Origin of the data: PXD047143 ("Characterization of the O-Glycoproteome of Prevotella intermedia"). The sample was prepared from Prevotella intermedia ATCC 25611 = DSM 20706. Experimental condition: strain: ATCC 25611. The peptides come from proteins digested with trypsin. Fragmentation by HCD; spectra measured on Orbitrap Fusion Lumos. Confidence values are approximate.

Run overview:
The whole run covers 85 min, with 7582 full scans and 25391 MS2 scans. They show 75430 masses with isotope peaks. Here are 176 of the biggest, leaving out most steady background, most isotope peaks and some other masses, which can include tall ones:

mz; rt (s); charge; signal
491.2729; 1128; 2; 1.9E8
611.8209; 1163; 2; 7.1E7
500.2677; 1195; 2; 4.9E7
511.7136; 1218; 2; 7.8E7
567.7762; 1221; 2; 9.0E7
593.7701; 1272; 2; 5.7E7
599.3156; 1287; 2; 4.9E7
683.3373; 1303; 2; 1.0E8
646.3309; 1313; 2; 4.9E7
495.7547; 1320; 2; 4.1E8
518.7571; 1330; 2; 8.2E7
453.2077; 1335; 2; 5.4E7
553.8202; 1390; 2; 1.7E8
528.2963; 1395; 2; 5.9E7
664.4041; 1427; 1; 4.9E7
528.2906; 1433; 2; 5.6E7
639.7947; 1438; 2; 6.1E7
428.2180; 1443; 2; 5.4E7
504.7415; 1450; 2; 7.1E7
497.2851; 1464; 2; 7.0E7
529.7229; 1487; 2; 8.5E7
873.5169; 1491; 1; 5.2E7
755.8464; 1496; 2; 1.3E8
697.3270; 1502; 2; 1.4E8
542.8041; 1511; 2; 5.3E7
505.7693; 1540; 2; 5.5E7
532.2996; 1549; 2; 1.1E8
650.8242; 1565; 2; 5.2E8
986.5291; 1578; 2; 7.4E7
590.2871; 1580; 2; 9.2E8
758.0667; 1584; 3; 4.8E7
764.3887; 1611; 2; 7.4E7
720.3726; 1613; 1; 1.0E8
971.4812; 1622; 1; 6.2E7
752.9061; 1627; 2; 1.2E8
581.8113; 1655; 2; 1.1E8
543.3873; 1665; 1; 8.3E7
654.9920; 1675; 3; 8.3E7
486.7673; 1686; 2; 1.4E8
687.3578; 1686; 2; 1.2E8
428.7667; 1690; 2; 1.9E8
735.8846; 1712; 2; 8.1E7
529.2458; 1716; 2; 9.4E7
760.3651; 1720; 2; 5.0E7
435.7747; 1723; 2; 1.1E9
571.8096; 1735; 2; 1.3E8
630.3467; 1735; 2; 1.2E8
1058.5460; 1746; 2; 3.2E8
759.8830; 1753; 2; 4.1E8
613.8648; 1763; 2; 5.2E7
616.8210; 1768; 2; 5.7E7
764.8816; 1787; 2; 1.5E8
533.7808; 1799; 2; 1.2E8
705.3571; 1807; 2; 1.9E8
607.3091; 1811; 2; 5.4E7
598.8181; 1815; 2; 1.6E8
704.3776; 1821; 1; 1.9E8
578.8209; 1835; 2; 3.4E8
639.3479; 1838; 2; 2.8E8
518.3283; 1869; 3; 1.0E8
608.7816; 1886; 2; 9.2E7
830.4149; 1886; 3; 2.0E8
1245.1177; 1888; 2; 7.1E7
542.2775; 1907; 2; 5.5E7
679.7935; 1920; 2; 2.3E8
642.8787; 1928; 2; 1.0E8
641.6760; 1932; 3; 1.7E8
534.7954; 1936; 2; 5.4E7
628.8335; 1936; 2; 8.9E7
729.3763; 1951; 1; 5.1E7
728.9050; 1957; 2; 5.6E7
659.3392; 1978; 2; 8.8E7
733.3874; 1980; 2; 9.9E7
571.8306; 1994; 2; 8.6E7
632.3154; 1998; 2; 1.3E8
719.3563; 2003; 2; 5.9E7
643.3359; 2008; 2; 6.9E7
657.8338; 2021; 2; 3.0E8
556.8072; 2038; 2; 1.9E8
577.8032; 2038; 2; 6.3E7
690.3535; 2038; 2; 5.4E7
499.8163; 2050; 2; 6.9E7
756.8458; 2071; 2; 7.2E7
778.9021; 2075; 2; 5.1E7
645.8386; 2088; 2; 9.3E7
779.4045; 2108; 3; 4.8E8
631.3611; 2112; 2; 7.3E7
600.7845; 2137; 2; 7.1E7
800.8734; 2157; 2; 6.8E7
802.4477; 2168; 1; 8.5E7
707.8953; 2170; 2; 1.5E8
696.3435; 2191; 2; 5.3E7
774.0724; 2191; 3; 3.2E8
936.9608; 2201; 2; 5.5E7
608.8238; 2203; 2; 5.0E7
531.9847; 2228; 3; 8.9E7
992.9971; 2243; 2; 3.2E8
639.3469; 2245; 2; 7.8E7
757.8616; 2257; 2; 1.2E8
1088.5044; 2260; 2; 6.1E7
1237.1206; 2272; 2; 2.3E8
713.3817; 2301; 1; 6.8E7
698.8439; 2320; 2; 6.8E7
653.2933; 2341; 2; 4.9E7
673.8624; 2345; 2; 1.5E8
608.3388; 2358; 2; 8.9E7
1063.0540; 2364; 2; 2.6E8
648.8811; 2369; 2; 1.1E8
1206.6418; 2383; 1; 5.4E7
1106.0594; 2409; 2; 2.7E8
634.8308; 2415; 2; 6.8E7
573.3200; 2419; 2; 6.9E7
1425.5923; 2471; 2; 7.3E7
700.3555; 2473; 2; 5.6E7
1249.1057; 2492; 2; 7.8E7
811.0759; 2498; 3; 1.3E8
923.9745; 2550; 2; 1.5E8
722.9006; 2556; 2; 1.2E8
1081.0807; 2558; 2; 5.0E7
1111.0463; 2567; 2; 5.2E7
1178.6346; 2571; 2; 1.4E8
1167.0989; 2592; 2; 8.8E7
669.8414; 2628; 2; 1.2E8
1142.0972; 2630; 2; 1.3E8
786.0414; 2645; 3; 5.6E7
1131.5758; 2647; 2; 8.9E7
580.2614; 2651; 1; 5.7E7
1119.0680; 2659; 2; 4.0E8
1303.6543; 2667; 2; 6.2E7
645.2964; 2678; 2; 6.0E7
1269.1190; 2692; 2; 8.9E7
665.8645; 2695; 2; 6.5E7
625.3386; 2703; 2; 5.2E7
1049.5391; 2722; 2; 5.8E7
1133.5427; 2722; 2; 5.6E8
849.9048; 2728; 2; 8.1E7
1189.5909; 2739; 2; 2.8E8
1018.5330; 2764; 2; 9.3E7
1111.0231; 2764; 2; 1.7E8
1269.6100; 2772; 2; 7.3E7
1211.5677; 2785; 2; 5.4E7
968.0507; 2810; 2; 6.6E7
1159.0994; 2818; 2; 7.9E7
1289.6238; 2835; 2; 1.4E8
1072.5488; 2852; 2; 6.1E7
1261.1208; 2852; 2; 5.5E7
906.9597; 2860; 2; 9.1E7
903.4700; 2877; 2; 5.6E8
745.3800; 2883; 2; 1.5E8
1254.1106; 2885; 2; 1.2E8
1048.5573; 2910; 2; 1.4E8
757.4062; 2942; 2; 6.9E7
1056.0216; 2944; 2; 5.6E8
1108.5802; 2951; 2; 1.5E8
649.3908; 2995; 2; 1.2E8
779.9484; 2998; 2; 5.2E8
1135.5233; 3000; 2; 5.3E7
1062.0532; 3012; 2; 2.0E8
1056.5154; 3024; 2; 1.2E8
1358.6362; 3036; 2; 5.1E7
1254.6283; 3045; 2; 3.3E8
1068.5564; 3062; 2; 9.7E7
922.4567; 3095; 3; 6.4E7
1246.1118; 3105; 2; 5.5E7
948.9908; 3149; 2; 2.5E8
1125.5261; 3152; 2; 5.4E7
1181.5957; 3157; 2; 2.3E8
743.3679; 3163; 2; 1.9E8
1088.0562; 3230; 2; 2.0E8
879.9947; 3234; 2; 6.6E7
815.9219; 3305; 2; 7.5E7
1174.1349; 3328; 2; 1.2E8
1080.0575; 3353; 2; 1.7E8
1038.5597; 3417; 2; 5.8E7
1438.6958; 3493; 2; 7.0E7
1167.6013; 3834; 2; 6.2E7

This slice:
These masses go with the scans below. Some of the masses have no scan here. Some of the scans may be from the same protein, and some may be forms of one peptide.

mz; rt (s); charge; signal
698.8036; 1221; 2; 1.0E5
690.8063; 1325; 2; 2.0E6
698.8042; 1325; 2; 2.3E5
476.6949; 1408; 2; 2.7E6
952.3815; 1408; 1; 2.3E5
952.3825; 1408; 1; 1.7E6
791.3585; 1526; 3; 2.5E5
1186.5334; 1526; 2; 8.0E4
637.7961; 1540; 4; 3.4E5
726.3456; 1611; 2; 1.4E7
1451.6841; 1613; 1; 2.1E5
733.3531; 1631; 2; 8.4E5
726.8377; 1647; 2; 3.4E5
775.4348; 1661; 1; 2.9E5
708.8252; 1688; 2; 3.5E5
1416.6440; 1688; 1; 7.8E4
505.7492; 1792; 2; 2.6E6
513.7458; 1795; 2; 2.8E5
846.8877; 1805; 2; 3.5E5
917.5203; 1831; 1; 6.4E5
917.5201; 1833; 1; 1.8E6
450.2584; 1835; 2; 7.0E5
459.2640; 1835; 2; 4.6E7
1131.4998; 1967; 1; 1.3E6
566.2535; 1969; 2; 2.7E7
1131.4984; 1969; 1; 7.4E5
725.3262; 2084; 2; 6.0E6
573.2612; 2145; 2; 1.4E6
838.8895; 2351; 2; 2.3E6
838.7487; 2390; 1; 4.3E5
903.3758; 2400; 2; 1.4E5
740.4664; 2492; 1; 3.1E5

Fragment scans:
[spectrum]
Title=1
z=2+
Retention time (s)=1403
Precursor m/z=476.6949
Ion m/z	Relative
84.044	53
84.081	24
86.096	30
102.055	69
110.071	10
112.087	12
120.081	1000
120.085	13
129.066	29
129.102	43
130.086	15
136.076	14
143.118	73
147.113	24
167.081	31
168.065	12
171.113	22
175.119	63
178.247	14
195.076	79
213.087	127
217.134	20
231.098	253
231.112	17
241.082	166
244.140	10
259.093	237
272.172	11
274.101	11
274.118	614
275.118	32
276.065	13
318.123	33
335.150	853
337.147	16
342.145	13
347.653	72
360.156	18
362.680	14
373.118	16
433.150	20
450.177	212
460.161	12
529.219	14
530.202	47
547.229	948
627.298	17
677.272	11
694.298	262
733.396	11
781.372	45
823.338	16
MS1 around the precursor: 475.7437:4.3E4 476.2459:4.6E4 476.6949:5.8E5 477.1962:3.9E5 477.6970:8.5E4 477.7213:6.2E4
Putative peptide: EEFPDC[Carbamidomethyl]R, very strong
Fragment matches: {"120.081": "imm(F)", "547.229": "y(4)", "335.150": "y(2)", "274.118": "y(4)++", "694.298": "y(5)", "231.098": "a(2)", "259.093": "b(2)", "450.177": "y(3)", "241.082": "b(2)-H2O", "213.087": "int(PD)", "347.653": "y(5)++", "102.055": "a(1)", "175.119": "y(1)", "84.044": "imm(E-H2O)", "530.202": "y(4)-NH3", "318.123": "y(2)-NH3", "433.150": "y(3)-NH3", "360.156": "int(FPD)", "823.338": "y(6)", "373.118": "int(PDC[Carbamidomethyl])", "529.219": "y(4)-H2O", "276.065": "int(DC[Carbamidomethyl])", "112.087": "imm(R-NH3)", "677.272": "y(5)-NH3"}

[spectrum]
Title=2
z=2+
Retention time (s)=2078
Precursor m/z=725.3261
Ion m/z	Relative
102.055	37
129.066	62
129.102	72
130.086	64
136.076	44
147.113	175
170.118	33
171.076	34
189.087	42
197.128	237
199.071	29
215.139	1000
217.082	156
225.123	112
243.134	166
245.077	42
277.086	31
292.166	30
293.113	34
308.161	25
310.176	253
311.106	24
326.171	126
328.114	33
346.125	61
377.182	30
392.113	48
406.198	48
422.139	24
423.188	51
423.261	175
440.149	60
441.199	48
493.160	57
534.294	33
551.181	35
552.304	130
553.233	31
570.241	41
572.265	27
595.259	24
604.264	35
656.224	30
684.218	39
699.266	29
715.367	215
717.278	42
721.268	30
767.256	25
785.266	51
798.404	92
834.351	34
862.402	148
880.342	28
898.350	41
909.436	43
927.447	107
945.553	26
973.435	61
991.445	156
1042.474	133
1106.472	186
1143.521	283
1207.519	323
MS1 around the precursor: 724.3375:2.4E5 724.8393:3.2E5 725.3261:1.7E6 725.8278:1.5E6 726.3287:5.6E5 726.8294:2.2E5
Putative peptide: EITDEM[Oxidation]YELYK, very strong
Fragment matches: {"215.139": "a(2)", "1207.519": "y(9)", "1143.521": "y(9)-CH4SO", "310.176": "y(2)", "715.367": "y(5)", "1106.472": "y(8)", "423.261": "y(3)", "147.113": "y(1)", "243.134": "b(2)", "991.445": "y(7)", "217.082": "int(TD)", "862.402": "y(6)", "1042.474": "y(8)-CH4SO", "552.304": "y(4)", "326.171": "b(3)-H2O", "225.123": "b(2)-H2O", "927.447": "y(7)-CH4SO", "798.404": "y(6)-CH4SO", "129.102": "y(1)-H2O", "130.086": "y(1)-NH3", "973.435": "y(7)-H2O", "346.125": "int(TDE)", "440.149": "int(EM[Oxidation]Y)", "493.160": "int(TDEM[Oxidation])", "423.188": "y(6)-NH3++", "392.113": "int(DEM[Oxidation])", "441.199": "b(4)-H2O", "406.198": "int(YEL)", "136.076": "imm(Y)", "189.087": "int(TD-CO)", "717.278": "b(6)-H2O", "245.077": "int(DE)", "570.241": "b(5)-H2O", "898.350": "b(7)", "102.055": "a(1)", "604.264": "y(9)++", "834.351": "b(7)-CH4SO", "293.113": "int(YE)", "328.114": "int(TDE-H2O)", "534.294": "y(4)-H2O", "553.233": "int(M[Oxidation]YEL)", "277.086": "int(EM[Oxidation])", "292.166": "y(2)-H2O", "199.071": "int(TD-H2O)", "880.342": "b(7)-H2O", "572.265": "y(9)-CH4SO++", "595.259": "y(9)-H2O++", "422.139": "int(EM[Oxidation]Y-H2O)", "311.106": "int(M[Oxidation]Y)"}

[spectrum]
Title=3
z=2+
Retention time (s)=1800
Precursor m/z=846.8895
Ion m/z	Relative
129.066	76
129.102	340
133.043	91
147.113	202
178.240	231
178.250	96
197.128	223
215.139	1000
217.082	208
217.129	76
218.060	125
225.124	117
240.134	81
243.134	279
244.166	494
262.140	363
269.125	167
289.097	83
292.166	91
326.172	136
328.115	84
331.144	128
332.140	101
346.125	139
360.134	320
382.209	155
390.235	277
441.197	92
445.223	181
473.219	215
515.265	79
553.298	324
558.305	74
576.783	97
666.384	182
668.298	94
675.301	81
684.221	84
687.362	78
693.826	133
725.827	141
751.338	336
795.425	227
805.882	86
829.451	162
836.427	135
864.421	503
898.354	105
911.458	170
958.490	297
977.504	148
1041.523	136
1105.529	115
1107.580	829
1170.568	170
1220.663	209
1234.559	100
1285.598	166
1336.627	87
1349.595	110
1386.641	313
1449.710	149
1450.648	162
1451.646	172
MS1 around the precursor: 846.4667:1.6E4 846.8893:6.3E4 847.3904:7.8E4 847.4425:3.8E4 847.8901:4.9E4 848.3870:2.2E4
Compared with scan 2, the neutral mass is about 243.13 Da heavier. Recurring here: that scan's b(2), b(7) and y(1). Moved by the same mass: that scan's y(2) to 553.298 (y(4) here), y(3) to 666.384 (y(5) here), y(4) to 795.425 (y(6) here), y(5) to 958.490 (y(7) here), y(6) to 1105.529 (y(8) here).
Putative peptide: EITDEM[Oxidation]YELYKDK, very strong
Fragment matches: {"215.139": "a(2)", "262.140": "y(2)", "129.102": "y(1)-H2O", "553.298": "y(4)", "1386.641": "y(11)-CH4SO", "958.490": "y(7)", "243.134": "b(2)", "390.235": "y(3)", "795.425": "y(6)", "147.113": "y(1)", "666.384": "y(5)", "1451.646": "y(11) iso1", "1170.568": "y(9)-CH4SO", "1285.598": "y(10)-CH4SO", "1450.648": "y(11)", "725.827": "y(11)++", "346.125": "int(TDE)", "1041.523": "y(8)-CH4SO", "326.172": "b(3)-H2O", "693.826": "y(11)-CH4SO++", "225.124": "b(2)-H2O", "1105.529": "y(8)", "1349.595": "y(10)", "898.354": "b(7)", "1234.559": "y(9)", "441.197": "b(4)-H2O", "328.115": "int(TDE-H2O)", "675.301": "y(10)++"}
Likely co-fragmented peptide: AAGC[Carbamidomethyl]ILPVSHSQDIPK/2 at m/z 846.94, with y(2) 244.166, b(4) 360.134, b(5) 473.219, y(8) 911.458, y(10) 1107.580, y(11) 1220.663, b(13) 1336.627, b(14) 1449.710

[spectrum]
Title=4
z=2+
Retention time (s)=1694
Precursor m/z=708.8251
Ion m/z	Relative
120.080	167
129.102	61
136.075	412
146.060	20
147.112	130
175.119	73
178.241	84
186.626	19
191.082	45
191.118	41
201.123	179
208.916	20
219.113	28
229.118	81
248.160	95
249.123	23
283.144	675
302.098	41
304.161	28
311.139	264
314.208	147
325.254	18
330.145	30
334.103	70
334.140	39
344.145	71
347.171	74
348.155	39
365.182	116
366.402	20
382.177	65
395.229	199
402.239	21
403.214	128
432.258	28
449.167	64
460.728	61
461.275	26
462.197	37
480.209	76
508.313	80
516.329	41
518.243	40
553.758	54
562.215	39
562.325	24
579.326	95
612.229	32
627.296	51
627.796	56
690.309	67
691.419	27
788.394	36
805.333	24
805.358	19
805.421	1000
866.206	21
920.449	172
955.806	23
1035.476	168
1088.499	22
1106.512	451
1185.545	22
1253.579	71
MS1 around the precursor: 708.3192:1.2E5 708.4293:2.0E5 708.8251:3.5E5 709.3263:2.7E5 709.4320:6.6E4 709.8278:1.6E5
Putative peptide: YFADDPEFKER, very strong
Fragment matches: {"805.421": "y(6)", "283.144": "a(2)", "1106.512": "y(9)", "136.075": "imm(Y)", "311.139": "b(2)", "920.449": "y(7)", "1035.476": "y(8)", "120.080": "imm(F)", "403.214": "y(6)++", "579.326": "y(4)", "175.119": "y(1)", "1253.579": "y(10)", "382.177": "b(3)", "449.167": "int(FADD)", "460.728": "y(7)++", "627.796": "y(10)++ iso1", "553.758": "y(9)++", "627.296": "y(10)++", "302.098": "int(ADD)", "191.118": "int(FA-CO)", "518.243": "y(8)++", "334.140": "int(FAD)", "788.394": "y(6)-NH3", "612.229": "b(5)", "432.258": "y(3)", "304.161": "y(2)", "219.113": "int(FA)", "1088.499": "y(9)-H2O"}

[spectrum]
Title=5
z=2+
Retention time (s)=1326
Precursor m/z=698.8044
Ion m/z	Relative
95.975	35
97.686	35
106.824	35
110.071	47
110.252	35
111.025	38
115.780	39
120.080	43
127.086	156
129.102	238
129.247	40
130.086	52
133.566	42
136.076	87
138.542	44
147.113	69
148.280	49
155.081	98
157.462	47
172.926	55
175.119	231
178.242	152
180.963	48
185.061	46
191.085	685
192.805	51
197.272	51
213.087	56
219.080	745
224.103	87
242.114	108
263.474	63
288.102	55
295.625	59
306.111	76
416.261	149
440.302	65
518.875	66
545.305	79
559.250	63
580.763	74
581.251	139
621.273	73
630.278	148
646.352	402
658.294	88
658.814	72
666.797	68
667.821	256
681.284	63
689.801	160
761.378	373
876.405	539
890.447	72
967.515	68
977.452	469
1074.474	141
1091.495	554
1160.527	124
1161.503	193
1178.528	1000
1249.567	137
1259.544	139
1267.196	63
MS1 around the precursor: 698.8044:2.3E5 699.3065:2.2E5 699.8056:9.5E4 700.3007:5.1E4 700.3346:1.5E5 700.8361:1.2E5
Putative peptide: M[Oxidation]ASNTDDTEQIR, very strong
Fragment matches: {"1178.528": "y(10)", "219.080": "b(2)", "191.085": "a(2)", "1091.495": "y(9)", "876.405": "y(7)", "977.452": "y(8)", "646.352": "y(5)", "761.378": "y(6)", "175.119": "y(1)", "1161.503": "y(10)-NH3", "689.801": "prec-H2O++", "416.261": "y(3)", "1074.474": "y(9)-NH3", "581.251": "y(10)-NH3++", "1249.567": "y(11)", "1160.527": "y(10)-H2O", "242.114": "b(3)-CH4SO", "155.081": "b(2)-CH4SO", "545.305": "y(4)", "306.111": "b(3)", "580.763": "y(10)-H2O++", "288.102": "b(3)-H2O"}

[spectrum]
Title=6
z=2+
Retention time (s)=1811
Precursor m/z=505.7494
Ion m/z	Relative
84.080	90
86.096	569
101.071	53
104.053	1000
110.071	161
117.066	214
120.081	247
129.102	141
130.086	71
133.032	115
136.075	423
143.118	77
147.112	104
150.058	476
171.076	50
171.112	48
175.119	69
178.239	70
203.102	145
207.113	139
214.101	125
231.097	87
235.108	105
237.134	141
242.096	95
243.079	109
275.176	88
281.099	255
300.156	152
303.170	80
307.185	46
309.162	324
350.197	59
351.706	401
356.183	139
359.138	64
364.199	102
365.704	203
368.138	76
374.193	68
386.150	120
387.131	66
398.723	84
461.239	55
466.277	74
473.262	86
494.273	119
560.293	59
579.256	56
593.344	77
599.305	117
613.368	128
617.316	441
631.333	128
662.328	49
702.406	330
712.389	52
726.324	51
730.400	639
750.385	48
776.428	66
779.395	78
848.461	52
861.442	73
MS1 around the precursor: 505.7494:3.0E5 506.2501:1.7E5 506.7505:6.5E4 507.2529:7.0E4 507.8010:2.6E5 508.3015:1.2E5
Putative peptide: HVHVSGLMM, very strong
Fragment matches: {"104.053": "imm(M)", "730.400": "b(7)", "86.096": "imm(L/I)", "150.058": "y(1)", "617.316": "b(6)", "702.406": "a(7)", "309.162": "b(6)++", "281.099": "y(2)", "365.704": "b(7)++", "110.071": "imm(H)", "300.156": "b(6)-H2O++", "237.134": "b(2)", "356.183": "b(3)-H2O", "599.305": "b(6)-H2O", "473.262": "b(4)", "143.118": "int(GL-CO)", "861.442": "b(8)", "374.193": "b(3)", "560.293": "b(5)", "712.389": "b(7)-H2O", "171.112": "int(GL)"}

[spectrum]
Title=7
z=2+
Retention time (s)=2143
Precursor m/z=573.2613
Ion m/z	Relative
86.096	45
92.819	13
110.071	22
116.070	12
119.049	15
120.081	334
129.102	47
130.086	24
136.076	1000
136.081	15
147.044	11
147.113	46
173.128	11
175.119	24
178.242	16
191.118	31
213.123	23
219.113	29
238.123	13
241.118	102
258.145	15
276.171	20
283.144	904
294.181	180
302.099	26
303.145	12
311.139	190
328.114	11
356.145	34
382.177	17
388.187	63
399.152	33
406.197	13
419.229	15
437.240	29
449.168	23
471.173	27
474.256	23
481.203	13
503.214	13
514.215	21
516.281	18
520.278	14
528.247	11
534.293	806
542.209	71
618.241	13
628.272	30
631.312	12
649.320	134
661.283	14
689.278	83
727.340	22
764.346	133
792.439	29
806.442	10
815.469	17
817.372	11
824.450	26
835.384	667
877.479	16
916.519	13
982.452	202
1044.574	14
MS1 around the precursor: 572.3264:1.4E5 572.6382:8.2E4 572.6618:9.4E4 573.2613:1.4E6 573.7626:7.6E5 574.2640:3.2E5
Compared with scan 4, this peptide measures about 271.13 Da lighter. Shared peaks include that scan's b(2) and b(3). Moved by the same mass: that scan's y(6) to 534.293 (y(4) here), y(7) to 649.320 (y(5) here), y(8) to 764.346 (y(6) here), y(9) to 835.384 (y(7) here), y(10) to 982.452 (y(8) here).
Putative peptide: YFADDPE[Methyl]FK, strong
Fragment matches: {"136.076": "imm(Y)", "283.144": "a(2)", "534.293": "y(4)", "835.384": "y(7)", "120.081": "imm(F)", "982.452": "y(8)", "311.139": "b(2)", "294.181": "y(2)", "649.320": "y(5)", "764.346": "y(6)", "241.118": "int(PE[Methyl])", "388.187": "int(PE[Methyl]F)", "129.102": "y(1)-H2O", "147.113": "y(1)", "356.145": "int(DPE[Methyl])", "399.152": "int(ADDP)", "191.118": "int(FA-CO)", "437.240": "y(3)", "219.113": "int(FA)", "471.173": "int(DDPE[Methyl])", "302.099": "int(ADD)", "130.086": "y(1)-NH3", "213.123": "int(PE[Methyl]-CO)", "449.168": "int(FADD)", "276.171": "y(2)-H2O", "516.281": "y(4)-H2O", "382.177": "b(3)", "419.229": "y(3)-H2O", "503.214": "int(DPE[Methyl]F)", "631.312": "y(5)-H2O", "817.372": "y(7)-H2O", "328.114": "int(DDP)"}

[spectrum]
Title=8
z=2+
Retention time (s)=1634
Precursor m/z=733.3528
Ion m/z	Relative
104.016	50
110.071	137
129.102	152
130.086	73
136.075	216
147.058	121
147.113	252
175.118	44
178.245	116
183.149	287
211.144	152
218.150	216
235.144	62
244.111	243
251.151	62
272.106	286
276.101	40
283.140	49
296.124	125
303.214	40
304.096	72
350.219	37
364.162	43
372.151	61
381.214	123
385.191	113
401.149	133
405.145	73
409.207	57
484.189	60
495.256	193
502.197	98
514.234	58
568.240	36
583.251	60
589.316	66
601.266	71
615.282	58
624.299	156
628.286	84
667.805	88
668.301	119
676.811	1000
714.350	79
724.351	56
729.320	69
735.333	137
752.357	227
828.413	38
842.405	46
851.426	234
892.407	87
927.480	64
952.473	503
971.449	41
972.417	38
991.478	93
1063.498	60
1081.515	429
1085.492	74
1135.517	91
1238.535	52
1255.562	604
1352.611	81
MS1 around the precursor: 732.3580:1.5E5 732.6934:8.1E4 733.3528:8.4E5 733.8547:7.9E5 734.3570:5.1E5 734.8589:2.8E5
Putative peptide: LPC[Propionamide]ETVQENYAK, strong
Fragment matches: {"676.811": "y(11)++", "1255.562": "y(10)", "952.473": "y(8)", "1081.515": "y(9)", "183.149": "a(2)", "272.106": "int(PC[Propionamide])", "147.113": "y(1)", "244.111": "int(PC[Propionamide]-CO)", "851.426": "y(7)", "752.357": "y(6)", "218.150": "y(2)", "136.075": "imm(Y)", "495.256": "y(4)", "624.299": "y(5)", "211.144": "b(2)", "129.102": "y(1)-H2O", "735.333": "y(6)-NH3", "401.149": "int(PC[Propionamide]E)", "381.214": "y(3)", "668.301": "y(11)-NH3++", "385.191": "b(3)", "502.197": "int(PC[Propionamide]ET)", "667.805": "y(11)-H2O++", "628.286": "y(10)++", "1352.611": "y(11)", "714.350": "b(6)", "1085.492": "b(9)", "405.145": "int(C[Propionamide]ET)", "130.086": "y(1)-NH3", "304.096": "int(C[Propionamide]E)", "601.266": "int(PC[Propionamide]ETV)", "729.320": "int(PC[Propionamide]ETVQ)", "372.151": "int(QEN)", "1063.498": "y(9)-H2O", "615.282": "b(5)", "514.234": "b(4)", "724.351": "prec-H2O++", "1238.535": "y(10)-NH3", "842.405": "b(7)", "971.449": "b(8)", "276.101": "int(C[Propionamide]E-CO)"}

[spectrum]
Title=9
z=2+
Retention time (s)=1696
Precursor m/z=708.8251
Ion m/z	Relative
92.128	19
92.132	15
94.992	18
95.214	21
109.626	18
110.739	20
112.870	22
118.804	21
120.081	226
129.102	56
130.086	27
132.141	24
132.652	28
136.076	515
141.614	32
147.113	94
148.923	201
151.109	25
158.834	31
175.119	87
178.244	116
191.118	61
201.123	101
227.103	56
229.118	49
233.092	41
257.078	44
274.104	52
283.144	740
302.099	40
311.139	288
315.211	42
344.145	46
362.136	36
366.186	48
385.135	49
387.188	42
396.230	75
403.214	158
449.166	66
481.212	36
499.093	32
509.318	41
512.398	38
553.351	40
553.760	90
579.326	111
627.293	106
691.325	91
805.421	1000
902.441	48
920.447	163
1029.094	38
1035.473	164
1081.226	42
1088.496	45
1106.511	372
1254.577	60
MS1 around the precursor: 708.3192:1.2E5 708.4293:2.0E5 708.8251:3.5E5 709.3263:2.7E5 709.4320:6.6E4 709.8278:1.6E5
The same precursor as scan 4 and at about the same time. The peaks in common include that scan's y(4), y(6), y(6)++, y(7), y(8), y(9), y(9)++ and y(10)++.
Putative peptide: YFADDPEFKER, very strong
Fragment matches: {"805.421": "y(6)", "283.144": "a(2)", "136.076": "imm(Y)", "1106.511": "y(9)", "311.139": "b(2)", "120.081": "imm(F)", "1035.473": "y(8)", "920.447": "y(7)", "403.214": "y(6)++", "579.326": "y(4)", "627.293": "y(10)++", "553.760": "y(9)++", "175.119": "y(1)", "449.166": "int(FADD)", "227.103": "int(PE)", "902.441": "y(7)-H2O", "1088.496": "y(9)-H2O", "302.099": "int(ADD)"}

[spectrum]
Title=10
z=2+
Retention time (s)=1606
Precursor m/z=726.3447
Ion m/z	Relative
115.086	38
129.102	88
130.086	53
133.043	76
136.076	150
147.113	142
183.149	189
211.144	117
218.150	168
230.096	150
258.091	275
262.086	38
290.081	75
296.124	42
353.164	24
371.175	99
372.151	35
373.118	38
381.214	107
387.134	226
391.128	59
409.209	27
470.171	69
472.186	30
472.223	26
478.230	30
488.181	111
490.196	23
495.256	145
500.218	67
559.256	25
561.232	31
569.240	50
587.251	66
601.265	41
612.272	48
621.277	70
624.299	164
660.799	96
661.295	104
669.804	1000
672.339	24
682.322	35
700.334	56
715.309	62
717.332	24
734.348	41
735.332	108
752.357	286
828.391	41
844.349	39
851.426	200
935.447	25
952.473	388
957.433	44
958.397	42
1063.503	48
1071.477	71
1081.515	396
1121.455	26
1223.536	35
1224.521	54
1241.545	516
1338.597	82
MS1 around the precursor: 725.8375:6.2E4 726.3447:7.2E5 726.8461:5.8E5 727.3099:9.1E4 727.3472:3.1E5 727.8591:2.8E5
Relative to scan 8, the neutral mass is about 14.02 Da lighter. Recurring here: that scan's y(2), y(3), y(4), y(5), y(6), y(7), y(8) and y(9). Moved by the same mass: scan 8's b(3) to 371.175, b(4) to 500.218, b(5) to 601.265, b(6) to 700.334, b(7) to 828.391.
Putative peptide: LPC[Carbamidomethyl]ETVQENYAK, very strong
Fragment matches: {"669.804": "y(11)++", "1241.545": "y(10)", "1081.515": "y(9)", "952.473": "y(8)", "752.357": "y(6)", "258.091": "int(PC[Carbamidomethyl])", "387.134": "int(PC[Carbamidomethyl]E)", "851.426": "y(7)", "183.149": "a(2)", "218.150": "y(2)", "624.299": "y(5)", "136.076": "imm(Y)", "230.096": "int(PC[Carbamidomethyl]-CO)", "495.256": "y(4)", "147.113": "y(1)", "211.144": "b(2)", "488.181": "int(PC[Carbamidomethyl]ET)", "735.332": "y(6)-NH3", "381.214": "y(3)", "661.295": "y(11)-NH3++", "371.175": "b(3)", "660.799": "y(11)-H2O++", "129.102": "y(1)-H2O", "1338.597": "y(11)", "133.043": "imm(C(cam))", "290.081": "int(C[Carbamidomethyl]E)", "1071.477": "b(9)", "621.277": "y(10)++", "500.218": "b(4)", "587.251": "int(PC[Carbamidomethyl]ETV)", "715.309": "int(PC[Carbamidomethyl]ETVQ)", "391.128": "int(C[Carbamidomethyl]ET)", "700.334": "b(6)", "1224.521": "y(10)-NH3", "130.086": "y(1)-NH3", "1063.503": "y(9)-H2O", "612.272": "y(10)-H2O++", "957.433": "b(8)", "828.391": "b(7)", "734.348": "y(6)-H2O", "601.265": "b(5)", "373.118": "int(C[Carbamidomethyl]ET-H2O)", "262.086": "int(C[Carbamidomethyl]E-CO)", "372.151": "int(QEN)", "682.322": "b(6)-H2O", "1223.536": "y(10)-H2O", "478.230": "y(4)-NH3", "472.223": "a(4)", "935.447": "y(8)-NH3", "353.164": "b(3)-H2O", "672.339": "a(6)", "490.196": "int(C[Carbamidomethyl]ETV)"}

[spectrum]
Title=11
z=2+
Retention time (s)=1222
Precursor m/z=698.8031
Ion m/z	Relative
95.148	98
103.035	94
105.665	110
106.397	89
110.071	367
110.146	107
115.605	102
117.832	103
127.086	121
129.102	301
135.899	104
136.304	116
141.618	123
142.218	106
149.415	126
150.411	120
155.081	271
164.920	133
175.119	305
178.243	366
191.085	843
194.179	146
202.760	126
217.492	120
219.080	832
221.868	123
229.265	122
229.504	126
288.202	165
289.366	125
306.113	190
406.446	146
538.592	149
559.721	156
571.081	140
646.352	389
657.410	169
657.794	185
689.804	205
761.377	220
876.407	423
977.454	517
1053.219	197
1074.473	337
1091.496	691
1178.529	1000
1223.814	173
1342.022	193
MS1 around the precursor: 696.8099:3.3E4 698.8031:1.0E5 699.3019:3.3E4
The same precursor as scan 5, but 2 min earlier. Recurring here: scan 5's b(3), y(1), y(5), y(6), y(7), y(8), y(9) and y(10).
Putative peptide: M[Oxidation]ASNTDDTEQIR, very strong
Fragment matches: {"1178.529": "y(10)", "191.085": "a(2)", "219.080": "b(2)", "1091.496": "y(9)", "977.454": "y(8)", "876.407": "y(7)", "646.352": "y(5)", "1074.473": "y(9)-NH3", "175.119": "y(1)", "155.081": "b(2)-CH4SO", "761.377": "y(6)", "689.804": "prec-H2O++", "306.113": "b(3)", "288.202": "y(2)"}

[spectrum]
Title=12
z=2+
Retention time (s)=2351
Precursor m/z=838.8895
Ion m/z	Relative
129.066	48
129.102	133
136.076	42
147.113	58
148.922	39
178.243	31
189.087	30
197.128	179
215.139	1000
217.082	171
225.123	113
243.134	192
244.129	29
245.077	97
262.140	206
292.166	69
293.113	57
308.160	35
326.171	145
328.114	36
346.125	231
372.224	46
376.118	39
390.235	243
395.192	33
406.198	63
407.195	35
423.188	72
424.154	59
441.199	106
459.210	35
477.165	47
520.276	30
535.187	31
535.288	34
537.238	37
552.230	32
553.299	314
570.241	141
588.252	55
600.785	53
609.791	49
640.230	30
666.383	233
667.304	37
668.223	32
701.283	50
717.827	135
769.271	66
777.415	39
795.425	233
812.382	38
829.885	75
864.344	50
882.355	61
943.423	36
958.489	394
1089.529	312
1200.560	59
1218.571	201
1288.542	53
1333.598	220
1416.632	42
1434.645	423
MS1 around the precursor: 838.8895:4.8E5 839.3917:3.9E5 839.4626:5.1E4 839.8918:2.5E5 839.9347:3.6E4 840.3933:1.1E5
Compared with scan 3, the neutral mass is about 16.00 Da lighter. The peaks in common include scan 3's b(2), y(1), y(2), y(3), y(4), y(5), y(6) and y(7). Shifted by that mass, divided by the ion's charge: scan 3's b(7) to 882.355, y(8) to 1089.529, y(9) to 1218.571, y(10) to 1333.598, y(10)++ to 667.304.
Putative peptide: EITDEMYELYKDK, very strong
Fragment matches: {"215.139": "a(2)", "1434.645": "y(11)", "958.489": "y(7)", "553.299": "y(4)", "1089.529": "y(8)", "390.235": "y(3)", "666.383": "y(5)", "795.425": "y(6)", "346.125": "int(TDE)", "1333.598": "y(10)", "262.140": "y(2)", "1218.571": "y(9)", "243.134": "b(2)", "217.082": "int(TD)", "326.171": "b(3)-H2O", "570.241": "b(5)-H2O", "717.827": "y(11)++", "129.102": "y(1)-H2O", "225.123": "b(2)-H2O", "441.199": "b(4)-H2O", "245.077": "int(DE)", "829.885": "prec-H2O++", "292.166": "int(YK)", "406.198": "int(YEL)", "882.355": "b(7)", "424.154": "int(EMY)", "1200.560": "y(9)-H2O", "147.113": "y(1)", "293.113": "int(YE)", "588.252": "b(5)", "600.785": "y(9)-H2O++", "701.283": "b(6)-H2O", "864.344": "b(7)-H2O", "609.791": "y(9)++", "477.165": "int(TDEM)", "372.224": "y(3)-H2O", "136.076": "imm(Y)", "1416.632": "y(11)-H2O", "777.415": "y(6)-H2O", "376.118": "int(DEM)", "667.304": "y(10)++", "537.238": "int(MYEL)", "328.114": "int(TDE-H2O)", "459.210": "b(4)", "407.195": "int(YKD)", "535.288": "y(4)-H2O", "520.276": "int(LYKD)", "189.087": "int(TD-CO)", "244.129": "y(2)-H2O"}

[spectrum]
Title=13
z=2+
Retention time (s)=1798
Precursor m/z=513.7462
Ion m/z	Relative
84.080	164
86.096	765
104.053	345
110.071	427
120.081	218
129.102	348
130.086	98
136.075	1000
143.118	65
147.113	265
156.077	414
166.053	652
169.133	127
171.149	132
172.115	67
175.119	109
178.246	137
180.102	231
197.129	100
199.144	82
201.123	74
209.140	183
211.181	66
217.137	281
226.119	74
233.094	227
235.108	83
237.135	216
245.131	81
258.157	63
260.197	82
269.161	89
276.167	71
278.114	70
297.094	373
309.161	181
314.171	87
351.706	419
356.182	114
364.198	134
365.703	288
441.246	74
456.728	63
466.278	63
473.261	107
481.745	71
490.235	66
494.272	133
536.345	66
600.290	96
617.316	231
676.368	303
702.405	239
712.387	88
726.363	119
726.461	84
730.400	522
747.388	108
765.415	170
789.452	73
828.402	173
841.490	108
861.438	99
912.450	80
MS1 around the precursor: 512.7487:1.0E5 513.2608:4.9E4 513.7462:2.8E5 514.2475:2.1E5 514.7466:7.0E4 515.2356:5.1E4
Relative to scan 6, this peptide measures about 15.99 Da heavier. Shared peaks include that scan's b(2), b(4), b(6), b(6)++, b(7), b(7)++ and b(8). Moved by the same mass: scan 6's y(1) to 166.053, y(2) to 297.094.
Putative peptide: HVHVSGLMM[Oxidation], very strong
Fragment matches: {"86.096": "imm(L/I)", "166.053": "y(1)", "730.400": "b(7)", "110.071": "imm(H)", "297.094": "y(2)", "104.053": "imm(M)", "365.703": "b(7)++", "702.405": "a(7)", "617.316": "b(6)", "233.094": "y(2)-CH4SO", "237.135": "b(2)", "209.140": "a(2)", "309.161": "b(6)++", "726.363": "y(7)-CH4SO", "356.182": "b(3)-H2O", "473.261": "b(4)", "861.438": "b(8)", "712.387": "b(7)-H2O", "481.745": "prec-CH4SO++", "490.235": "y(5)-CH4SO"}

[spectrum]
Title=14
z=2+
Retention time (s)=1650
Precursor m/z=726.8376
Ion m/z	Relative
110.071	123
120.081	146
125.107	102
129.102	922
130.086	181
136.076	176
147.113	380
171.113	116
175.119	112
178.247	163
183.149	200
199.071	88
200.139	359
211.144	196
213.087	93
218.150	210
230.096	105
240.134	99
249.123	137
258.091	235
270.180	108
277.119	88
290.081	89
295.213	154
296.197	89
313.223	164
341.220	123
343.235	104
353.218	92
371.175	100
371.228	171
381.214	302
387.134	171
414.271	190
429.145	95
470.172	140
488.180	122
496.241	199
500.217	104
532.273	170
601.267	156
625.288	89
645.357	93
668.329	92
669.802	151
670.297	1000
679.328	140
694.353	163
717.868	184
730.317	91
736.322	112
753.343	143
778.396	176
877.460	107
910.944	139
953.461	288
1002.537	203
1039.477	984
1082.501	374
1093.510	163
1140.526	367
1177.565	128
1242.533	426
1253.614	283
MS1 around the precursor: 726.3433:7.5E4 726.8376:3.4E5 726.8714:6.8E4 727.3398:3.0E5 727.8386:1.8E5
Against scan 10, this peptide measures about 0.99 Da heavier. Shared peaks include that scan's b(2), b(3), b(4), b(5), y(1), y(2) and y(3). Moved by the same mass: scan 10's y(4) to 496.241, y(5) to 625.288, y(6) to 753.343, y(8) to 953.461, y(9) to 1082.501.
Putative peptide: LPC[Carbamidomethyl]ETVQEN[Deamidated]YAK, very strong
Fragment matches: {"670.297": "y(11)++", "129.102": "y(1)-H2O", "1242.533": "y(10)", "147.113": "y(1)", "1082.501": "y(9)", "200.139": "y(2)-H2O", "381.214": "y(3)", "953.461": "y(8)", "218.150": "y(2)", "183.149": "a(2)", "496.241": "y(4)", "211.144": "b(2)", "130.086": "y(1)-NH3", "136.076": "imm(Y)", "387.134": "int(PC[Carbamidomethyl]E)", "601.267": "b(5)", "753.343": "y(6)", "488.180": "int(PC[Carbamidomethyl]ET)", "736.322": "y(6)-NH3", "500.217": "b(4)", "371.175": "b(3)", "625.288": "y(5)"}

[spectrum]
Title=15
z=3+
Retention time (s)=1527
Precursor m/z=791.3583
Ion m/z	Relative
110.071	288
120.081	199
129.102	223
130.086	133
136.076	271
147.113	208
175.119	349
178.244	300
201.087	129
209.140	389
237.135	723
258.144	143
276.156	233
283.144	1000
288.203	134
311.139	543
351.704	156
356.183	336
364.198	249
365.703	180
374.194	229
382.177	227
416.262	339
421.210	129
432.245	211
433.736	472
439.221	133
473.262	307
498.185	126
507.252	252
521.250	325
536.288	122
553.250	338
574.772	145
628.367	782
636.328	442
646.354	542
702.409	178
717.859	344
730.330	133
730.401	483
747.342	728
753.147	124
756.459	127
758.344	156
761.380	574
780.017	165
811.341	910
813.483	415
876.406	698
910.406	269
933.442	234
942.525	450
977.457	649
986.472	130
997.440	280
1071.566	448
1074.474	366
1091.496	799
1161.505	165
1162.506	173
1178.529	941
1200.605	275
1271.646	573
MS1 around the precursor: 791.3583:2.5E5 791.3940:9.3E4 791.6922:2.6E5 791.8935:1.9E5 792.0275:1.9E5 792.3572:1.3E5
Relative to scan 6, this peptide measures about 1361.57 Da heavier. Shared peaks include scan 6's b(2), b(3), b(4), b(7) and b(7)++.
Putative peptide: HVHVSGLMMMASNTDDTEQIR, strong
Fragment matches: {"1178.529": "y(10)", "1091.496": "y(9)", "237.135": "b(2)", "876.406": "y(7)", "977.457": "y(8)", "761.380": "y(6)", "646.354": "y(5)", "730.401": "b(7)", "209.140": "a(2)", "1074.474": "y(9)-NH3", "175.119": "y(1)", "416.262": "y(3)", "356.183": "b(3)-H2O", "473.262": "b(4)", "110.071": "imm(H)", "374.194": "b(3)", "365.703": "b(7)++", "702.409": "a(7)", "1162.506": "y(10)-NH3 iso1", "1161.505": "y(10)-NH3", "258.144": "int(SGL)", "288.203": "y(2)"}

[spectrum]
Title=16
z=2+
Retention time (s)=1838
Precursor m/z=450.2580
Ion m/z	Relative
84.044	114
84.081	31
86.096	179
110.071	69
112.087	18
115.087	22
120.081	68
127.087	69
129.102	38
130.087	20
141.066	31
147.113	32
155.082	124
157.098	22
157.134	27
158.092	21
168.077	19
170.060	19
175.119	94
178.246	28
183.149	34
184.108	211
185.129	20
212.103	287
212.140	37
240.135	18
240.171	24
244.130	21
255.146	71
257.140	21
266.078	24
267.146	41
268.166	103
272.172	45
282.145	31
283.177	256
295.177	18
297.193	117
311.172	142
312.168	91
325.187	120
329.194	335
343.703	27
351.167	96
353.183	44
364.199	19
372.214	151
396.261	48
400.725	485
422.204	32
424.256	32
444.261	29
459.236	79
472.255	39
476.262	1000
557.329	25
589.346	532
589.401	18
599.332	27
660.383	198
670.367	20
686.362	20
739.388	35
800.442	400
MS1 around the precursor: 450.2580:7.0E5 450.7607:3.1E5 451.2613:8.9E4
Putative peptide: VGT[Dehydrated]AIFGPR, strong
Fragment matches: {"476.262": "y(4)", "589.346": "y(5)", "400.725": "y(8)++", "800.442": "y(8)", "329.194": "y(3)", "212.103": "int(GT[Dehydrated]A)", "283.177": "a(4)", "660.383": "y(6)", "86.096": "imm(L/I)", "372.214": "y(7)++", "311.172": "b(4)", "155.082": "int(T[Dehydrated]A)", "325.187": "int(GT[Dehydrated]AI)", "268.166": "int(T[Dehydrated]AI)", "175.119": "y(1)", "312.168": "y(3)-NH3", "459.236": "y(4)-NH3", "255.146": "y(2)-NH3", "127.087": "int(T[Dehydrated]A-CO)", "120.081": "imm(F)", "396.261": "a(5)", "272.172": "y(2)", "129.102": "a(2)", "212.140": "a(3)", "424.256": "b(5)", "141.066": "int(GT[Dehydrated])", "157.134": "int(AI-CO)", "157.098": "b(2)", "158.092": "y(1)-NH3", "185.129": "int(AI)", "295.177": "y(5)++", "240.135": "b(3)", "112.087": "imm(R-NH3)"}

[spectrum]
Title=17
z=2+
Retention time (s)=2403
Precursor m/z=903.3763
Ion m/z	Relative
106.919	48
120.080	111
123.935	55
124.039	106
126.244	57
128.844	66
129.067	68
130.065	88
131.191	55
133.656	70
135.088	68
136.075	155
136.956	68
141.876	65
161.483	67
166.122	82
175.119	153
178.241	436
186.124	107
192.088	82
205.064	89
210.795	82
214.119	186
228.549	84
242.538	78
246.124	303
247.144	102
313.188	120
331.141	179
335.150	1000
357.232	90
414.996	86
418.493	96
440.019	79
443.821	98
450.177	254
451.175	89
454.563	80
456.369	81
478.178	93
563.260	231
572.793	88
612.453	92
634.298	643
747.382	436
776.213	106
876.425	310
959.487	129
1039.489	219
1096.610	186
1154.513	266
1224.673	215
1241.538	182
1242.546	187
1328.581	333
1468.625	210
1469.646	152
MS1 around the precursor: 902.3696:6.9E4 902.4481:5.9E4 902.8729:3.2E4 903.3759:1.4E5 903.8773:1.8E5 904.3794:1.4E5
Putative peptide: SWGM[Oxidation]SSDYEIAIDC[Carbamidomethyl]R, very strong
Fragment matches: {"335.150": "y(2)", "634.298": "y(5)", "747.382": "y(6)", "1328.581": "y(11)", "876.425": "y(7)", "246.124": "a(2)", "1154.513": "y(9)", "450.177": "y(3)", "563.260": "y(4)", "1039.489": "y(8)", "1242.546": "y(10) iso1", "1241.538": "y(10)", "331.141": "b(3)", "136.075": "imm(Y)", "175.119": "y(1)", "478.178": "b(4)", "205.064": "int(GM[Oxidation])"}

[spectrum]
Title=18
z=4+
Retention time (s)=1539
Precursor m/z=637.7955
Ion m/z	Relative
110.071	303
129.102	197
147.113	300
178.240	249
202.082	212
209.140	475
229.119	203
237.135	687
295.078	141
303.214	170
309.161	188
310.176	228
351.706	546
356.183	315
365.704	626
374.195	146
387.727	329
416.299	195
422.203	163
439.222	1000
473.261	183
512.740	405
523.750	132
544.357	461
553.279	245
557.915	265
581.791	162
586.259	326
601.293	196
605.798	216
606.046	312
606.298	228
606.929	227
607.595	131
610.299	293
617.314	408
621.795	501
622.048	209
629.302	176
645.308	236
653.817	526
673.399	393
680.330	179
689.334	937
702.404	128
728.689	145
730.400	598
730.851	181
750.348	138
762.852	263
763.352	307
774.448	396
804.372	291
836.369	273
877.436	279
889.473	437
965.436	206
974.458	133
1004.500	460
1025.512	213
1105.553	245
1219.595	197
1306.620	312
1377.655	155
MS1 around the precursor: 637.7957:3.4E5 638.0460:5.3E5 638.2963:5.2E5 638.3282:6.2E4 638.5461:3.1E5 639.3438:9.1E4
Relative to scan 13, the neutral mass is about 1521.68 Da heavier. Recurring here: scan 13's b(2), b(4), b(6), b(6)++, b(7) and b(7)++.
Putative peptide: HVHVSGLM[Oxidation]MM[Dioxidation]ASNTDDTEQIRK, weak; HVHVSGLM[Oxidation]M[Dioxidation]MASNTDDTEQIRK, very weak; HVHVSGLMM[Dioxidation]M[Oxidation]ASNTDDTEQIRK, very weak
Fragment matches for the first candidate: {"439.222": "b(8)++", "689.334": "y(12)++", "237.135": "b(2)", "365.704": "b(7)++", "730.400": "b(7)", "653.817": "y(11)++", "621.795": "prec-CH4SO++++", "209.140": "a(2)", "544.357": "y(4)", "1004.500": "y(8)", "889.473": "y(7)", "617.314": "b(6)", "774.448": "y(6)", "673.399": "y(5)", "387.727": "y(6)++", "586.259": "b(10)++", "356.183": "b(3)-H2O", "1306.620": "y(11)", "110.071": "imm(H)", "147.113": "y(1)", "610.299": "y(10)++", "804.372": "y(21)+++", "877.436": "b(8)", "836.369": "y(14)++", "557.915": "y(14)+++", "553.279": "y(9)++", "1105.553": "y(9)", "645.308": "y(11)-NH3++", "606.929": "y(15)+++", "202.082": "int(SN)", "622.048": "prec-CH4SO++++ iso1", "129.102": "y(1)-H2O", "1219.595": "y(10)", "601.293": "y(10)-H2O++", "416.299": "y(3)", "309.161": "b(6)++", "473.261": "b(4)", "680.330": "y(12)-H2O++", "303.214": "y(2)", "1377.655": "y(12)", "374.195": "b(3)", "295.078": "int(MM[Dioxidation])", "702.404": "a(7)"}

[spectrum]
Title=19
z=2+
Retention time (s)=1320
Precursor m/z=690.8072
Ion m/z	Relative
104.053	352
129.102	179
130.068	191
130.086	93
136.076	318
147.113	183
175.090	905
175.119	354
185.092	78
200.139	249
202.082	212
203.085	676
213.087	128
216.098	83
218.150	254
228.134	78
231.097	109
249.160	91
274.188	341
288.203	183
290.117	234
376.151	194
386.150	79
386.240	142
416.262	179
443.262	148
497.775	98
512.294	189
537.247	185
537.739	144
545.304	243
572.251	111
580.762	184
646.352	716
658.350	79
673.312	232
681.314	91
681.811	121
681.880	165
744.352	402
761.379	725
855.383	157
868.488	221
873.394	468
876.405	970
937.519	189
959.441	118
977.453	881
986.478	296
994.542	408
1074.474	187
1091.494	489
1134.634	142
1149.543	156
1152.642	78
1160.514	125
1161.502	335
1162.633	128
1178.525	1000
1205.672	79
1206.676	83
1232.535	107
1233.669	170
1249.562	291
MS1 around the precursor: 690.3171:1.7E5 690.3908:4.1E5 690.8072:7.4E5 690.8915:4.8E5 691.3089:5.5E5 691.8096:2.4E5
Relative to scan 11, this peptide measures about 15.99 Da lighter. Shared peaks include that scan's y(1), y(2), y(5), y(6), y(7), y(8), y(9) and y(10). Moved by the same mass: that scan's b(2) to 203.085, b(3) to 290.117.
Putative peptide: MASNTDDTEQIR, very strong
Fragment matches: {"1178.525": "y(10)", "876.405": "y(7)", "175.090": "a(2)", "977.453": "y(8)", "761.379": "y(6)", "646.352": "y(5)", "203.085": "b(2)", "1091.494": "y(9)", "744.352": "y(6)-NH3", "175.119": "y(1)", "104.053": "imm(M)", "1161.502": "y(10)-NH3", "1249.562": "y(11)", "545.304": "y(4)", "290.117": "b(3)", "202.082": "int(SN)", "1074.474": "y(9)-NH3", "537.247": "y(9)-H2O++", "580.762": "y(10)-H2O++", "288.203": "y(2)", "416.262": "y(3)", "537.739": "y(9)-NH3++", "213.087": "int(TE-H2O)", "1160.514": "y(10)-H2O", "959.441": "y(8)-H2O", "231.097": "int(TE)", "1232.535": "y(11)-NH3", "216.098": "int(NT)", "386.150": "b(4)-H2O"}

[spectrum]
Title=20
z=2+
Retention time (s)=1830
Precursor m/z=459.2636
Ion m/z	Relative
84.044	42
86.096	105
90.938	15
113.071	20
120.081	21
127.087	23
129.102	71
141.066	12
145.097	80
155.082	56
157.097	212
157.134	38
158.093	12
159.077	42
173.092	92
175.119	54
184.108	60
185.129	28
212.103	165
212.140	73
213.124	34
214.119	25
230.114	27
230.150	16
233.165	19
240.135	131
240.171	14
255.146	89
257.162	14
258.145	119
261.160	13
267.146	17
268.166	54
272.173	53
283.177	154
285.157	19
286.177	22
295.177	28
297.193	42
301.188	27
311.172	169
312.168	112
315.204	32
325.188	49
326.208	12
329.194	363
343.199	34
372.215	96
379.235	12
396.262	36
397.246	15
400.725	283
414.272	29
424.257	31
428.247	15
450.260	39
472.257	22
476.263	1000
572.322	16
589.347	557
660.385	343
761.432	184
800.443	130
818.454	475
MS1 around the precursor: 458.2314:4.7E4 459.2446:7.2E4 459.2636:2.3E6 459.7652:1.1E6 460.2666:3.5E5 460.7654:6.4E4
Against scan 16, the neutral mass is about 18.01 Da heavier. The peaks in common include that scan's b(2), y(1), y(2), y(3), y(4), y(5), y(5)++ and y(6). Shifted by that mass: scan 16's b(3) to 258.145, y(8) to 818.454.
Putative peptide: VGTAIFGPR, very strong
Fragment matches: {"476.263": "y(4)", "589.347": "y(5)", "818.454": "y(8)", "329.194": "y(3)", "660.385": "y(6)", "400.725": "y(8)-H2O++", "157.097": "b(2)", "761.432": "y(7)", "311.172": "b(4)-H2O", "212.103": "int(GTA-H2O)", "240.135": "b(3)-H2O", "800.443": "y(8)-H2O", "258.145": "b(3)", "312.168": "y(3)-NH3", "86.096": "imm(L/I)", "372.215": "y(7)-H2O++", "173.092": "int(TA)", "255.146": "y(2)-NH3", "145.097": "int(TA-CO)", "129.102": "a(2)", "155.082": "int(GP)", "268.166": "int(TAI-H2O)", "175.119": "y(1)", "272.173": "y(2)", "159.077": "int(GT)", "450.260": "prec-H2O++", "157.134": "int(AI-CO)", "343.199": "int(GTAI)", "424.257": "b(5)-H2O", "185.129": "int(AI)", "295.177": "y(5)++", "230.114": "int(GTA)", "127.087": "int(GP-CO)", "286.177": "int(TAI)", "120.081": "imm(F)", "233.165": "int(IF-CO)", "230.150": "a(3)", "572.322": "y(5)-NH3", "261.160": "int(IF)", "158.093": "y(1)-NH3", "141.066": "int(GT-H2O)"}

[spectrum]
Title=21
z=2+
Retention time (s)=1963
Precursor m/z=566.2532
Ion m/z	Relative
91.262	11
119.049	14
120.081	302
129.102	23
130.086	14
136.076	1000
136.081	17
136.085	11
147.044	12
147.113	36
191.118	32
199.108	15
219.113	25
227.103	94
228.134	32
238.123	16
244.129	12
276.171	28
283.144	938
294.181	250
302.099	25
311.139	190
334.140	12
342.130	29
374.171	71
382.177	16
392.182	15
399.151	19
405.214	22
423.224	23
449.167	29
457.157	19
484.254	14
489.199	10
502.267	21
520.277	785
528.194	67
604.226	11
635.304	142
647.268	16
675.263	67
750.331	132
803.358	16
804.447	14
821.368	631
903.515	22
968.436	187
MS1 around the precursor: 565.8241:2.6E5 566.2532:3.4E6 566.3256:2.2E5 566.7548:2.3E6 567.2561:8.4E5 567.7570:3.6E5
Relative to scan 7, the neutral mass is about 14.02 Da lighter. The peaks in common include scan 7's b(2), b(3), y(1) and y(2). Shifted by that mass: that scan's y(3) to 423.224, y(4) to 520.277, y(5) to 635.304, y(6) to 750.331, y(7) to 821.368.
Putative peptide: YFADDPEFK, very strong
Fragment matches: {"136.076": "imm(Y)", "283.144": "a(2)", "520.277": "y(4)", "821.368": "y(7)", "120.081": "imm(F)", "294.181": "y(2)", "311.139": "b(2)", "968.436": "y(8)", "635.304": "y(5)", "750.331": "y(6)", "227.103": "int(PE)", "374.171": "int(PEF)", "147.113": "y(1)", "191.118": "int(FA-CO)", "449.167": "int(FADD)", "342.130": "int(DPE)", "276.171": "y(2)-H2O", "219.113": "int(FA)", "302.099": "int(ADD)", "129.102": "y(1)-H2O", "423.224": "y(3)", "405.214": "y(3)-H2O", "502.267": "y(4)-H2O", "399.151": "int(ADDP)", "457.157": "int(DDPE)", "382.177": "b(3)", "803.358": "y(7)-H2O", "199.108": "int(PE-CO)", "130.086": "y(1)-NH3", "334.140": "int(FAD)", "489.199": "int(DPEF)"}

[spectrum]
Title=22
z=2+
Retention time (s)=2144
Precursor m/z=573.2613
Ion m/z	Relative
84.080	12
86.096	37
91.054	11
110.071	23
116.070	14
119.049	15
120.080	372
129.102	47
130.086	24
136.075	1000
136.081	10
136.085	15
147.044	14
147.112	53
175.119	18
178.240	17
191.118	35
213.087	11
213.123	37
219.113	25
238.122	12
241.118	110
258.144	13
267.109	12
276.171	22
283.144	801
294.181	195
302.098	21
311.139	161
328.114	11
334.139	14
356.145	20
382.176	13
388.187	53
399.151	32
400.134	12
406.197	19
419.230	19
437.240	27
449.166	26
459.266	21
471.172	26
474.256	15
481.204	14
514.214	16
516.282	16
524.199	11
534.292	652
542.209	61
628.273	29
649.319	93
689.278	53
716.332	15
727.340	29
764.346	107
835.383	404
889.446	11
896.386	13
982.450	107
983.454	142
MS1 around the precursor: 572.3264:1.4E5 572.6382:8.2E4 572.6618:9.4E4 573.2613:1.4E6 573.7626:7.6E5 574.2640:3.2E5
The same precursor as scan 7 and at about the same time. Recurring here: scan 7's y(1), y(2), y(3), y(4), y(5), y(6), y(7) and y(8).
Putative peptide: YFADDPE[Methyl]FK, strong
Fragment matches: {"136.075": "imm(Y)", "283.144": "a(2)", "534.292": "y(4)", "835.383": "y(7)", "120.080": "imm(F)", "294.181": "y(2)", "311.139": "b(2)", "241.118": "int(PE[Methyl])", "764.346": "y(6)", "982.450": "y(8)", "649.319": "y(5)", "147.112": "y(1)", "388.187": "int(PE[Methyl]F)", "129.102": "y(1)-H2O", "213.123": "int(PE[Methyl]-CO)", "191.118": "int(FA-CO)", "399.151": "int(ADDP)", "437.240": "y(3)", "471.172": "int(DDPE[Methyl])", "449.166": "int(FADD)", "219.113": "int(FA)", "130.086": "y(1)-NH3", "276.171": "y(2)-H2O", "302.098": "int(ADD)", "356.145": "int(DPE[Methyl])", "419.230": "y(3)-H2O", "516.282": "y(4)-H2O", "334.139": "int(FAD)", "382.176": "b(3)", "84.080": "imm(K-NH3)", "328.114": "int(DDP)", "213.087": "int(DP)"}

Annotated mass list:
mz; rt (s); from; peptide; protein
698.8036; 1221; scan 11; M[Oxidation]ASNTDDTEQIR; Pyridoxal phosphate homeostasis protein (A0A2D3LL77)
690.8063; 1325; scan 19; MASNTDDTEQIR; Pyridoxal phosphate homeostasis protein (A0A2D3LL77)
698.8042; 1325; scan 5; M[Oxidation]ASNTDDTEQIR; Pyridoxal phosphate homeostasis protein (A0A2D3LL77)
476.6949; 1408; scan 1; EEFPDC[Carbamidomethyl]R; apt
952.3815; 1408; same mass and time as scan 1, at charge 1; EEFPDC[Carbamidomethyl]R; apt
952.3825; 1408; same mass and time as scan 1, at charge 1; EEFPDC[Carbamidomethyl]R; apt
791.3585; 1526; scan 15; HVHVSGLMMMASNTDDTEQIR; Pyridoxal phosphate homeostasis protein (A0A2D3LL77)
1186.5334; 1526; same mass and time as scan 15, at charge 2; HVHVSGLMMMASNTDDTEQIR; Pyridoxal phosphate homeostasis protein (A0A2D3LL77)
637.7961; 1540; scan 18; HVHVSGLM[Oxidation]MM[Dioxidation]ASNTDDTEQIRK (site uncertain); Pyridoxal phosphate homeostasis protein (A0A2D3LL77)
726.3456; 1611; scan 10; LPC[Carbamidomethyl]ETVQENYAK; apt
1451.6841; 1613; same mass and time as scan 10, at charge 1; LPC[Carbamidomethyl]ETVQENYAK; apt
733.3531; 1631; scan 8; LPC[Propionamide]ETVQENYAK; apt
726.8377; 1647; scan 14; LPC[Carbamidomethyl]ETVQEN[Deamidated]YAK; apt
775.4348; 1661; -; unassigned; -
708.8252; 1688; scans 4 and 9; YFADDPEFKER; Pyridoxal phosphate homeostasis protein (A0A2D3LL77)
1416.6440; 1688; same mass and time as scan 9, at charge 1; YFADDPEFKER; Pyridoxal phosphate homeostasis protein (A0A2D3LL77)
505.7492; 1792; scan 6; HVHVSGLMM; Pyridoxal phosphate homeostasis protein (A0A2D3LL77)
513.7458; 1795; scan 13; HVHVSGLMM[Oxidation]; Pyridoxal phosphate homeostasis protein (A0A2D3LL77)
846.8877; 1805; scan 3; EITDEM[Oxidation]YELYKDK; apt
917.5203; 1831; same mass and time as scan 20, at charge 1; VGTAIFGPR; Pyridoxal phosphate homeostasis protein (A0A2D3LL77)
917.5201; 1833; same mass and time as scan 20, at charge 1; VGTAIFGPR; Pyridoxal phosphate homeostasis protein (A0A2D3LL77)
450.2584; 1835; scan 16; VGT[Dehydrated]AIFGPR; Pyridoxal phosphate homeostasis protein (A0A2D3LL77)
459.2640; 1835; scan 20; VGTAIFGPR; Pyridoxal phosphate homeostasis protein (A0A2D3LL77)
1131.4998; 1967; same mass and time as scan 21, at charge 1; YFADDPEFK; Pyridoxal phosphate homeostasis protein (A0A2D3LL77)
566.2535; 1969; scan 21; YFADDPEFK; Pyridoxal phosphate homeostasis protein (A0A2D3LL77)
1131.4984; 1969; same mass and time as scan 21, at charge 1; YFADDPEFK; Pyridoxal phosphate homeostasis protein (A0A2D3LL77)
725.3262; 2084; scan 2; EITDEM[Oxidation]YELYK; apt
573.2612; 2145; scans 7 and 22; YFADDPE[Methyl]FK; Pyridoxal phosphate homeostasis protein (A0A2D3LL77)
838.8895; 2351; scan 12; EITDEMYELYKDK; apt
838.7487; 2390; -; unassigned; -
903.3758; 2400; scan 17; SWGM[Oxidation]SSDYEIAIDC[Carbamidomethyl]R; Pyridoxal phosphate homeostasis protein (A0A2D3LL77)
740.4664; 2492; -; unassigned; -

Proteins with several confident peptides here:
- Scans 1, 2, 3, 8, 10, 12 and 14: 4 peptides of Adenine phosphoribosyltransferase (apt, A0A0S3UK52). These scans cover residues 38-50, 86-97 and 155-161 of its 176 residues.
- Scans 4, 5, 6, 7, 9, 11, 13, 15, 16, 17, 18, 19, 20, 21 and 22: 8 peptides of Pyridoxal phosphate homeostasis protein (CTM46_08025, A0A2D3LL77). These scans cover residues 145-166, 182-207 and 213-221 of its 223 residues.